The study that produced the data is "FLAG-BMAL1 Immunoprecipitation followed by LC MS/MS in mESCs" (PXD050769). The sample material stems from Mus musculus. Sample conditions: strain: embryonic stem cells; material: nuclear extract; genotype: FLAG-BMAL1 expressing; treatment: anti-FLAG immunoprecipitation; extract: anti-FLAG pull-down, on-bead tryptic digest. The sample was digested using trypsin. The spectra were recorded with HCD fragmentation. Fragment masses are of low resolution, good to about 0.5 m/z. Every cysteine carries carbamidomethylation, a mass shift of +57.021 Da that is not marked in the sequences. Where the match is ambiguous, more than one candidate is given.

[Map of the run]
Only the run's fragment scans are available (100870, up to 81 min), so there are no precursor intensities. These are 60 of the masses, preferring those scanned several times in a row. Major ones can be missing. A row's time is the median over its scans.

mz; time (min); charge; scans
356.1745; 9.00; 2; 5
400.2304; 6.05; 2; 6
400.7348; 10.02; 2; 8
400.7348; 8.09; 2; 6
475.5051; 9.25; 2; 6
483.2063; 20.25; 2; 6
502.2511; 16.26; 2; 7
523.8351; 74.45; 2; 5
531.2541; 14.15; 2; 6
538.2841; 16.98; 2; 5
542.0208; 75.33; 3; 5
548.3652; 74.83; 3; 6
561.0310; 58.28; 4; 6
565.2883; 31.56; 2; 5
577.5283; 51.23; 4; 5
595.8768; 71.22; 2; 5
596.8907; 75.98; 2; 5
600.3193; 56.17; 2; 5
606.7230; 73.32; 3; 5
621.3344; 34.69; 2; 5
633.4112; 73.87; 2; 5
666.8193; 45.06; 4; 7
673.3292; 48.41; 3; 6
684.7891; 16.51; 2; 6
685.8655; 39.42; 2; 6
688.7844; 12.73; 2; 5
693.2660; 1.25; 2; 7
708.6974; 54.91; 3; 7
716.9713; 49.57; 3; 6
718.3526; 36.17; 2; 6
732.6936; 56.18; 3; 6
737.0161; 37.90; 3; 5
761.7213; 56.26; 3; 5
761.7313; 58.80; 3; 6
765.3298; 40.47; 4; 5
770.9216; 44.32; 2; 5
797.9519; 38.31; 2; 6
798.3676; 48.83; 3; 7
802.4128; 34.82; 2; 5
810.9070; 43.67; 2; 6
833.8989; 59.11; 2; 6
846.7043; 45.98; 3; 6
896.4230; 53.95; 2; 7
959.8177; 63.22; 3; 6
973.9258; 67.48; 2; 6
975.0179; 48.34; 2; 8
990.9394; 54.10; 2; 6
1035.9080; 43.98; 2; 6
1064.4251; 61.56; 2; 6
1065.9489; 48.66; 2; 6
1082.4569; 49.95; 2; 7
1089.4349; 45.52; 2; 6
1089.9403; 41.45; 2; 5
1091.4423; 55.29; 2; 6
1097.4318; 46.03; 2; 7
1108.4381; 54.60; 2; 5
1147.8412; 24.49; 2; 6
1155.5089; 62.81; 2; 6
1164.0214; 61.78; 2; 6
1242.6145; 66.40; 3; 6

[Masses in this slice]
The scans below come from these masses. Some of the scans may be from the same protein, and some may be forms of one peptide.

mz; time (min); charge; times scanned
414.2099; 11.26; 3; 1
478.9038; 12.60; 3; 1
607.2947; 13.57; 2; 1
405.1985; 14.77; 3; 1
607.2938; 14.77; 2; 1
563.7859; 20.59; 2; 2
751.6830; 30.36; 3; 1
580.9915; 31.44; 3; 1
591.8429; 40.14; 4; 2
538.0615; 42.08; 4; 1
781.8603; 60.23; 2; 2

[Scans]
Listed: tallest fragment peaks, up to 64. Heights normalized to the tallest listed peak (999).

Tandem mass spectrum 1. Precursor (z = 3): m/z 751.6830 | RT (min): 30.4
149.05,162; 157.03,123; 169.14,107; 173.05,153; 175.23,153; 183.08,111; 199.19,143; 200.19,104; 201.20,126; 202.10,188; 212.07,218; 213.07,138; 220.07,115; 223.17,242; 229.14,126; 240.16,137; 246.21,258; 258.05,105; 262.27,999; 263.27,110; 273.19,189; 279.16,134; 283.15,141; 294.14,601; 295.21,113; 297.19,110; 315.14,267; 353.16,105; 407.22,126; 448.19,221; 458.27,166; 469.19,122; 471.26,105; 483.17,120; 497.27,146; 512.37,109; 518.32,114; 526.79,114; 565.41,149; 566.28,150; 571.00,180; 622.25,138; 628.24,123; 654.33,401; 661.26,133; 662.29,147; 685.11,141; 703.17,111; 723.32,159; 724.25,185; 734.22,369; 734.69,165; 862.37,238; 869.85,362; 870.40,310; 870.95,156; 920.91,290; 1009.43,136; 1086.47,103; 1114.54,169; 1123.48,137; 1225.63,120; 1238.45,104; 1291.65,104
Peaks accounted for: none made
Putative peptide: unidentified

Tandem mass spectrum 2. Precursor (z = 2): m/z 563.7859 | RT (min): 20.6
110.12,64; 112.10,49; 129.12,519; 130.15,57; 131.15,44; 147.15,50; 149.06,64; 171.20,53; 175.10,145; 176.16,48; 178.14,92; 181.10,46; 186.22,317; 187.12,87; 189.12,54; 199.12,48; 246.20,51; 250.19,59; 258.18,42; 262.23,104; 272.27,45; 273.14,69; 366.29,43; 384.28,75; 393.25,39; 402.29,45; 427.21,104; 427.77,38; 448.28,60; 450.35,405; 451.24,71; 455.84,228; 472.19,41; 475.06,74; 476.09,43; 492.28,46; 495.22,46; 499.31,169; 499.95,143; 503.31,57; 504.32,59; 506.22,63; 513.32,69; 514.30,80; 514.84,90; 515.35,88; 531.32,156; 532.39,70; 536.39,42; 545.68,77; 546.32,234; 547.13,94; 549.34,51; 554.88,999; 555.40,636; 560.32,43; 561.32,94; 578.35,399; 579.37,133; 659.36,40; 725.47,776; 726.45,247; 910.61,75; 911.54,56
Peaks accounted for:
| m/z | ion |
|---|---|
| 175.10 | y1+ |
| 393.25 | y3+ |
| 450.35 | y4+ |
| 578.35 | y5+ |
| 725.47 | y6+ |
| 427.21 | y7++ |
| 910.61 | y8+ |
| 455.84 | y8++ |
| 499.31 | y9++ |
| 402.29 | b4+ |
| 549.34 | b5+ |
| 561.32 | y5-NH3+ |
| 199.12 | b2-H2O+ |
| 384.28 | b4-H2O+ |
| 531.32 | b5-H2O+ |
| 659.36 | b6-H2O+ |
| 189.12 | a2+ |
| 554.88 | p-H2O++ |
| 451.24 | y4+ M+1 |
| 579.37 | y5+ M+1 |
| 726.45 | y6+ M+1 |
| 911.54 | y8+ M+1 |
Putative peptide: ESGKFQGFAR
Estimated confidence: secure, 99%

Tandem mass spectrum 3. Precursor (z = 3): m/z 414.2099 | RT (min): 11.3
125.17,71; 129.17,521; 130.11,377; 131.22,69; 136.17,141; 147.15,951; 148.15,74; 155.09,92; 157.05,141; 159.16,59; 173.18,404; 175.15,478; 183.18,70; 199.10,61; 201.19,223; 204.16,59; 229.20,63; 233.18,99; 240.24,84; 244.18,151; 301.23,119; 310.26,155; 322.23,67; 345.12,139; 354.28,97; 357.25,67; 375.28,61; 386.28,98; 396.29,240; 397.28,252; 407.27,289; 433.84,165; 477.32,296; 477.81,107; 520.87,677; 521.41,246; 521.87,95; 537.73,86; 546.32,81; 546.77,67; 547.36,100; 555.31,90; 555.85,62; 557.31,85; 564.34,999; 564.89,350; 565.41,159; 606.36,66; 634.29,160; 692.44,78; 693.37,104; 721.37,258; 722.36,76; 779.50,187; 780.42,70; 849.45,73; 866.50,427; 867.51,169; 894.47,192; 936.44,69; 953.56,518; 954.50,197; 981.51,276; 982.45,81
Peaks accounted for:
| m/z | ion |
|---|---|
| 147.15 | y1+ |
| 310.26 | y2+ |
| 407.27 | y3+ |
| 204.16 | y3++ |
| 692.44 | y5+ |
| 779.50 | y6+ |
| 866.50 | y7+ |
| 433.84 | y7++ |
| 953.56 | y8+ |
| 477.32 | y8++ |
| 520.87 | y9++ |
| 564.34 | y10++ |
| 201.19 | b2+ |
| 375.28 | b4+ |
| 129.17 | y1-H2O+ |
| 849.45 | y7-NH3+ |
| 555.31 | y10-H2O++ |
| 183.18 | b2-H2O+ |
| 357.25 | b4-H2O+ |
| 173.18 | a2+ |
| 136.17 | imm Y |
| 780.42 | y6+ M+1 |
| 867.51 | y7+ M+1 |
| 954.50 | y8+ M+1 |
Putative peptide: LSSSSSREPYK
Estimated confidence: secure, 99%

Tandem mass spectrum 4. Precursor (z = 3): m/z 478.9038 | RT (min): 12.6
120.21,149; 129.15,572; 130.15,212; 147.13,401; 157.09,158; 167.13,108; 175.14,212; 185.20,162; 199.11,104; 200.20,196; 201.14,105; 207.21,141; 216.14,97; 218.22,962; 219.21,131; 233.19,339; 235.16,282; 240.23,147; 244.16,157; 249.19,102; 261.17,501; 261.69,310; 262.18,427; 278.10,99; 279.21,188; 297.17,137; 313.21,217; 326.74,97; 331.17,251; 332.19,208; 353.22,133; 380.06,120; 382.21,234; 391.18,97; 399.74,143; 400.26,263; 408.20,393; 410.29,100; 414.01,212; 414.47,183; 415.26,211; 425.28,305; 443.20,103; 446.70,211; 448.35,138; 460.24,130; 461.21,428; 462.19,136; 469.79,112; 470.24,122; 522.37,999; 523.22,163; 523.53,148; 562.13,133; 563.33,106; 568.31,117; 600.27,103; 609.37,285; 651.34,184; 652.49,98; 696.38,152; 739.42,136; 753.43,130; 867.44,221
Peaks accounted for:
| m/z | ion |
|---|---|
| 175.14 | y1+ |
| 262.18 | y2+ |
| 425.28 | y3+ |
| 522.37 | y4+ |
| 261.69 | y4++ |
| 609.37 | y5+ |
| 696.38 | y6+ |
| 753.43 | y7+ |
| 867.44 | y9+ |
| 469.79 | y10++ |
| 216.14 | b2+ |
| 400.26 | b4+ |
| 249.19 | b5++ |
| 568.31 | b6+ |
| 739.42 | b9+ |
| 414.01 | b10++ |
| 244.16 | y2-H2O+ |
| 408.20 | y3-NH3+ |
| 199.11 | b2-NH3+ |
| 382.21 | b4-H2O+ |
| 157.09 | b3++ or y1-H2O+ |
| 313.21 | b3+ or b7++ |
| 523.22 | y4+ M+1 |
Putative peptide: KSPSPAGGGSSPYSR
Estimated confidence: secure, 99%

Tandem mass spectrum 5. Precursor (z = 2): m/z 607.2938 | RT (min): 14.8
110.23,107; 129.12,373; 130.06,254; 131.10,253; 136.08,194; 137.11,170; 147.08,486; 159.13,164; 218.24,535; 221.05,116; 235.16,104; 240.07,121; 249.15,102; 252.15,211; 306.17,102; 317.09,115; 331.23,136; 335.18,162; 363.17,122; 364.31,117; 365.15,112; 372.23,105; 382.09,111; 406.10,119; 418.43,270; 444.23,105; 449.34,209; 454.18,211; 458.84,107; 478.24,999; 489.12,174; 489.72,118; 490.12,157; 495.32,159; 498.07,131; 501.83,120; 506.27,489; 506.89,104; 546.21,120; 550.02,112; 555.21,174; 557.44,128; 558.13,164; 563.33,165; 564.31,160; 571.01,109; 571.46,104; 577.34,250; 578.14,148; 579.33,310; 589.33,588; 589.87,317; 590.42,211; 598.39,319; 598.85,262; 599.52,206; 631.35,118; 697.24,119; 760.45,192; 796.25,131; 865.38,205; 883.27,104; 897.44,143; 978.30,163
Peaks accounted for:
| m/z | ion |
|---|---|
| 147.08 | y1+ |
| 218.24 | y2+ |
| 331.23 | y3+ |
| 418.43 | y4+ |
| 631.35 | y6+ |
| 760.45 | y7+ |
| 897.44 | y8+ |
| 449.34 | y8++ |
| 506.27 | y9++ |
| 317.09 | b3+ |
| 454.18 | b4+ |
| 697.24 | b6+ |
| 796.25 | b7+ |
| 883.27 | b8+ |
| 129.12 | y1-H2O+ |
| 865.38 | b8-H2O+ |
| 598.39 | p-H2O++ |
| 110.23 | imm H |
Putative peptide: SN(deam)NHENVSLAK
Estimated confidence: favoured, 80%
Alternative assignments: SNN(deam)HENVSLAK - outside chance, 15%
Positional isomers that this scan does not fully resolve.

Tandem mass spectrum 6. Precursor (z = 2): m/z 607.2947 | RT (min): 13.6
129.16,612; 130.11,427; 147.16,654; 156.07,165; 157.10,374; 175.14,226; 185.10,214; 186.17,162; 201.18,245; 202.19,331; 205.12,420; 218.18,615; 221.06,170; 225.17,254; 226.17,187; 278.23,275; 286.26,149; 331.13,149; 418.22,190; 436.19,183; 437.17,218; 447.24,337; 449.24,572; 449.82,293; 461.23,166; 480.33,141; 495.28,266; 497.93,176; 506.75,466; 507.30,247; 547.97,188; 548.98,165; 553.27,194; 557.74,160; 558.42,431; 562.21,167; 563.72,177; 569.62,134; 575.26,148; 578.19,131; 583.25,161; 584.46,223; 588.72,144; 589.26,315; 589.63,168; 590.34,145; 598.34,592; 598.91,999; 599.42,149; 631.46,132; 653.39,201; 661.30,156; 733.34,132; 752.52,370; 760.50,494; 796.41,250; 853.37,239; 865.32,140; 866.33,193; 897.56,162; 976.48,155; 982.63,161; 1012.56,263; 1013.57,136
Peaks accounted for:
| m/z | ion |
|---|---|
| 147.16 | y1+ |
| 218.18 | y2+ |
| 418.22 | y4+ |
| 631.46 | y6+ |
| 760.50 | y7+ |
| 897.56 | y8+ |
| 449.24 | y8++ |
| 1012.56 | y9+ |
| 506.75 | y9++ |
| 202.19 | b2+ |
| 583.25 | b5+ |
| 796.41 | b7+ |
| 129.16 | y1-H2O+ |
| 201.18 | y2-NH3+ |
| 185.10 | b2-NH3+ |
| 436.19 | b4-H2O+ |
| 437.17 | b4-NH3+ |
| 865.32 | b8-H2O+ |
| 866.33 | b8-NH3+ |
| 598.34 | p-H2O++ |
| 1013.57 | y9+ M+1 |
Putative peptide: SNN(deam)HENVSLAK
Estimated confidence: secure, 98%

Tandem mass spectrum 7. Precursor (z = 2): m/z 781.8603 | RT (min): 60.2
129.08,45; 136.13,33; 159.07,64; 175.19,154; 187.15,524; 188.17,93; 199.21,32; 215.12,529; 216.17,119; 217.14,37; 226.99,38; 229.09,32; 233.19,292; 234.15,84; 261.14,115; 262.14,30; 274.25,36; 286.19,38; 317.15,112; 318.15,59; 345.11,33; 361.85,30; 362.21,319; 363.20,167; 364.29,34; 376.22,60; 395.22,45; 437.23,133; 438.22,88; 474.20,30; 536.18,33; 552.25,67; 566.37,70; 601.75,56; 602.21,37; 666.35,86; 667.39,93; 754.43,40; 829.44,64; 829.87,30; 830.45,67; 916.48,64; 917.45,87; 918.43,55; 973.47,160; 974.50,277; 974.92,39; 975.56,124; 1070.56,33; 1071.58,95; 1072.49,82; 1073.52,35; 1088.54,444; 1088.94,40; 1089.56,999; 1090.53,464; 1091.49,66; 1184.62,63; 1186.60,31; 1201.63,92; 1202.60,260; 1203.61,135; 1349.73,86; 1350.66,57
Peaks accounted for:
| m/z | ion |
|---|---|
| 175.19 | y1+ |
| 274.25 | y2+ |
| 437.23 | y3+ |
| 552.25 | y4+ |
| 666.35 | y5+ |
| 829.44 | y6+ |
| 916.48 | y7+ |
| 973.47 | y8+ |
| 1088.54 | y9+ |
| 1201.63 | y10+ |
| 215.12 | b2+ |
| 362.21 | b3+ |
| 1070.56 | y9-H2O+ |
| 1184.62 | y10-NH3+ |
| 187.15 | a2+ |
| 136.13 | imm Y |
Putative peptide: DVFLN(deam)GSYNDYVR
Estimated confidence: probable, 90%
Alternative assignments: DVFLNGSYN(deam)DYVR - outside chance, 10%
Positional isomers that this scan does not fully resolve.

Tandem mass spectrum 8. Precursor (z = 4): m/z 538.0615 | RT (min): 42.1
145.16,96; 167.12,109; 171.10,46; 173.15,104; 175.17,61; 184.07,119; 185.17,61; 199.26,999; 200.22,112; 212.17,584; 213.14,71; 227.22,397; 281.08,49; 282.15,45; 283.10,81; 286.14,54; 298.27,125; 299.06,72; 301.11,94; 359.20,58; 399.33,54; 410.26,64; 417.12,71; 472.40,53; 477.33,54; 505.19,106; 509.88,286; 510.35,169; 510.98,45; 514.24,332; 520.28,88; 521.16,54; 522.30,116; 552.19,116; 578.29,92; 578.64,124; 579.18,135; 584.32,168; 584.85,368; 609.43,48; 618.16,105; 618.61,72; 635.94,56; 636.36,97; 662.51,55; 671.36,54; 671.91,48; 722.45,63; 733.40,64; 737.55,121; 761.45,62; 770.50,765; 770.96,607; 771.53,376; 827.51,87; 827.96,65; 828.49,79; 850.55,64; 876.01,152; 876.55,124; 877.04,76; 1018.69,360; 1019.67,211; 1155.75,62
Peaks accounted for:
| m/z | ion |
|---|---|
| 175.17 | y1+ |
| 359.20 | y3+ |
| 472.40 | y4+ |
| 609.43 | y5+ |
| 737.55 | y7+ |
| 850.55 | y8+ |
| 509.88 | y10++ |
| 1155.75 | y11+ |
| 578.64 | y11++ |
| 671.36 | y13++ |
| 770.50 | y15++ |
| 514.24 | y15+++ |
| 827.51 | y16++ |
| 552.19 | y16+++ |
| 876.01 | y17++ |
| 618.16 | y18+++ |
| 227.22 | b2+ |
| 298.27 | b3+ |
| 399.33 | b4+ |
| 199.26 | a2+ |
| 1018.69 | y10+ or y20++ |
Putative peptide: LIATPNPTSVHPALGAHLIAR
Estimated confidence: secure, 99%

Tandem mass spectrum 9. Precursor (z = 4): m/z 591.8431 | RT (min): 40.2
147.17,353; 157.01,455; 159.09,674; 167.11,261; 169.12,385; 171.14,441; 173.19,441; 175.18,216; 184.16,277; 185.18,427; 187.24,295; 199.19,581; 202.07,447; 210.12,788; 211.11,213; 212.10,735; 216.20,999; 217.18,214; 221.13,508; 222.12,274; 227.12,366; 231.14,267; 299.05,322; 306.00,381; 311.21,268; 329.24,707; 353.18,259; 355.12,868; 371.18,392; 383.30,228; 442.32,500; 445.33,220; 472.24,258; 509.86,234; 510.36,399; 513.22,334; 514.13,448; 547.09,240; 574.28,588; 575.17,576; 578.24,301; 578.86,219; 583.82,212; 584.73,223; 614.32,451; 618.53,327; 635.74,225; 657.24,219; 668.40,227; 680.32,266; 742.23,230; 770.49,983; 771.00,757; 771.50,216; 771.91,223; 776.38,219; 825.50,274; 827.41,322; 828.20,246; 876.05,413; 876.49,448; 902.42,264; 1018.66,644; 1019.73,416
Against scan 8, the neutral mass is about 215.13 Da heavier. Recurring here: that scan's y1+, y4+, y10++, y11++, y15++, y15+++, y16++ and y17++. Shifted by that mass: that scan's b2+ to 442.32 (b4+ here), b4+ to 614.32 (b6+ here).
Peaks accounted for:
| m/z | ion |
|---|---|
| 175.18 | y1+ |
| 472.24 | y4+ |
| 680.32 | y6+ |
| 1018.66 | y10+ |
| 509.86 | y10++ |
| 578.24 | y11++ |
| 770.49 | y15++ |
| 514.13 | y15+++ |
| 827.41 | y16++ |
| 876.05 | y17++ |
| 584.73 | y17+++ |
| 216.20 | b2+ |
| 329.24 | b3+ |
| 442.32 | b4+ |
| 614.32 | b6+ |
| 825.50 | b8+ |
| 311.21 | b3-H2O+ |
| 1019.73 | y10+ M+1 |
Putative peptide: SKLIATPNPTSVHPALGAHLIAR
Estimated confidence: secure, 99%

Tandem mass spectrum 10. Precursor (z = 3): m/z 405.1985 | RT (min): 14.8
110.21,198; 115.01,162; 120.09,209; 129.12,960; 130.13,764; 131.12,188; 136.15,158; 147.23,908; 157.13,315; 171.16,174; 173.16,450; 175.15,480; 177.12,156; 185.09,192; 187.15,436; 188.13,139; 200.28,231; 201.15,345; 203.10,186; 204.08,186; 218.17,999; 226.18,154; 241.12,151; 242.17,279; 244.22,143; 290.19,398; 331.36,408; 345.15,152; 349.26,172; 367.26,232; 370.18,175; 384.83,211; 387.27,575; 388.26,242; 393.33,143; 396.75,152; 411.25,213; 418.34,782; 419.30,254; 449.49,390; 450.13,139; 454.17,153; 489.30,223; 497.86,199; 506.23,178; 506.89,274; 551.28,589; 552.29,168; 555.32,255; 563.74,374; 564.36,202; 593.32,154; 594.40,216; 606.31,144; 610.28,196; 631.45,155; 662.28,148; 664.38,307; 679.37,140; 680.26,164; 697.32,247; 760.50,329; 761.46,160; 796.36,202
Same neutral mass as scan 6, in a different charge state. A modification may sit on another residue here, which would move the fragments between the two sites. Shared peaks include that scan's b7+, y1+, y2+, y4+, y6+, y7+ and y8++.
Peaks accounted for:
| m/z | ion |
|---|---|
| 147.23 | y1+ |
| 218.17 | y2+ |
| 331.36 | y3+ |
| 418.34 | y4+ |
| 631.45 | y6+ |
| 760.50 | y7+ |
| 449.49 | y8++ |
| 563.74 | y10++ |
| 203.10 | b2+ |
| 454.17 | b4+ |
| 697.32 | b6+ |
| 349.26 | b6++ |
| 796.36 | b7+ |
| 129.12 | y1-H2O+ |
| 185.09 | b2-H2O+ |
| 175.15 | a2+ |
| 110.21 | imm H |
| 419.30 | y4+ M+1 |
| 761.46 | y7+ M+1 |
Putative peptide: SN(deam)NHENVSLAK
Estimated confidence: favoured, 70%
Alternative assignments: SNN(deam)HENVSLAK - outside chance, 25%
Positional isomers that this scan does not fully resolve.

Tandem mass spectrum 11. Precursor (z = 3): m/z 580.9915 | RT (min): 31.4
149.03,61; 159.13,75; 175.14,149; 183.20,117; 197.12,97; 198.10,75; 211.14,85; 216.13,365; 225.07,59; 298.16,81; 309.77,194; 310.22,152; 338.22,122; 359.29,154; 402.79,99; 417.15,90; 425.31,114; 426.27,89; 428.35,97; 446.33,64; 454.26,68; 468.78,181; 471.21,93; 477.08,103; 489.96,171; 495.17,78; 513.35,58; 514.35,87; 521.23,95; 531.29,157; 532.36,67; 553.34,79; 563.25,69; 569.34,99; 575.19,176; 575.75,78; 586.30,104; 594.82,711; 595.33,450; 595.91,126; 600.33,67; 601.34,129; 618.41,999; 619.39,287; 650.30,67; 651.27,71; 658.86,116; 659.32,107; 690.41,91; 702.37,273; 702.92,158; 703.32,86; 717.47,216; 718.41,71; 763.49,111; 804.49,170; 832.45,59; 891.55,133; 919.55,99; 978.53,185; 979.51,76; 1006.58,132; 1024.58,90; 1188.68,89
Peaks accounted for:
| m/z | ion |
|---|---|
| 175.14 | y1+ |
| 531.29 | y4+ |
| 618.41 | y5+ |
| 309.77 | y5++ |
| 717.47 | y6+ |
| 359.29 | y6++ |
| 804.49 | y7+ |
| 402.79 | y7++ |
| 891.55 | y8+ |
| 446.33 | y8++ |
| 298.16 | y8+++ |
| 978.53 | y9+ |
| 489.96 | y9++ |
| 1188.68 | y11+ |
| 594.82 | y11++ |
| 658.86 | y12++ |
| 702.37 | y13++ |
| 225.07 | b2+ |
| 338.22 | b3+ |
| 425.31 | b4+ |
| 553.34 | b5+ |
| 763.49 | b7+ |
| 1024.58 | b10+ |
| 514.35 | y4-NH3+ |
| 600.33 | y5-H2O+ |
| 601.34 | y5-NH3+ |
| 832.45 | b8-H2O+ |
| 919.55 | b9-H2O+ |
| 1006.58 | b10-H2O+ |
| 197.12 | a2+ |
| 310.22 | a3+ |
| 575.19 | p-H2O+++ |
| 532.36 | y4+ M+1 |
| 619.39 | y5+ M+1 |
| 718.41 | y6+ M+1 |
| 979.51 | y9+ M+1 |
Putative peptide: (pyro)-QLISKPLSSSVSNNKR
Estimated confidence: secure, 99%

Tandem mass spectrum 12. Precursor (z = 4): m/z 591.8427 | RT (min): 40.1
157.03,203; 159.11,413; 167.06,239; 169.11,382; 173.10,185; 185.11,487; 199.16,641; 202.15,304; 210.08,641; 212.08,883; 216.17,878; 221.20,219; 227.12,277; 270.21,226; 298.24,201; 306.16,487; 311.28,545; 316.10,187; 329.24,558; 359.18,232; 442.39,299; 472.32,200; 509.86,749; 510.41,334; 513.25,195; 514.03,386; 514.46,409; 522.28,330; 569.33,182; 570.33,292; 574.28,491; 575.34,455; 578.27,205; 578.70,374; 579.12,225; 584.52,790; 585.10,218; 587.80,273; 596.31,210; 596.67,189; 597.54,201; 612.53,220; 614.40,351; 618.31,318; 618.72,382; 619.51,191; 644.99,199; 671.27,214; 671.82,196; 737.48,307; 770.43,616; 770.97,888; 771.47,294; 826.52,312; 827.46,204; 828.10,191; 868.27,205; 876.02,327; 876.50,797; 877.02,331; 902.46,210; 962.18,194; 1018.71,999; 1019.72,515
Same precursor as scan 9 and at about the same time. Recurring here: scan 9's b3+, b4+, b6+, y4+, y11++, y15++, y17++ and y17+++.
Peaks accounted for:
| m/z | ion |
|---|---|
| 359.18 | y3+ |
| 472.32 | y4+ |
| 737.48 | y7+ |
| 578.70 | y11++ |
| 671.27 | y13++ |
| 770.43 | y15++ |
| 876.02 | y17++ |
| 584.52 | y17+++ |
| 618.31 | y18+++ |
| 962.18 | y19++ |
| 216.17 | b2+ |
| 329.24 | b3+ |
| 442.39 | b4+ |
| 513.25 | b5+ |
| 614.40 | b6+ |
| 596.31 | b6-H2O+ or b12-H2O++ |
| 1018.71 | y10+ or y20++ |
Putative peptide: SKLIATPNPTSVHPALGAHLIAR
Estimated confidence: secure, 99%

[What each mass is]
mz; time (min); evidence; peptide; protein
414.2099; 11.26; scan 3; LSSSSSREPYK; Ythdc1
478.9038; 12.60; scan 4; KSPSPAGGGSSPYSR; Cdk13
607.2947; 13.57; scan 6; SNN(deam)HENVSLAK; Ythdc1
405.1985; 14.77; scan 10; SN(deam)NHENVSLAK (site uncertain); Ythdc1
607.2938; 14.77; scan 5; SN(deam)NHENVSLAK (site uncertain); Ythdc1
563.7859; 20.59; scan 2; ESGKFQGFAR; Ythdc1
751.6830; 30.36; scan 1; unknown; -
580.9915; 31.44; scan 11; (pyro)-QLISKPLSSSVSNNKR; Ythdc1
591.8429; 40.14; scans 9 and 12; SKLIATPNPTSVHPALGAHLIAR; Rbpms2
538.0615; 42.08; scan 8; LIATPNPTSVHPALGAHLIAR; Rbpms2
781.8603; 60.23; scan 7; DVFLN(deam)GSYNDYVR (site uncertain); Ythdc1

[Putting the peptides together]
- Scans 2, 3, 5, 6, 7, 10 and 11: 5 peptides of YTH domain-containing protein 1 (Ythdc1, E9Q5K9). These scans cover residues 68-83, 117-127, 363-373, 406-415 and 591-603 of its 736 residues.
- Scans 8, 9 and 12: 2 peptides of RNA-binding protein with multiple splicing 2 (Rbpms2, Q8VC52). These scans cover residues 109-131 of its 206 residues.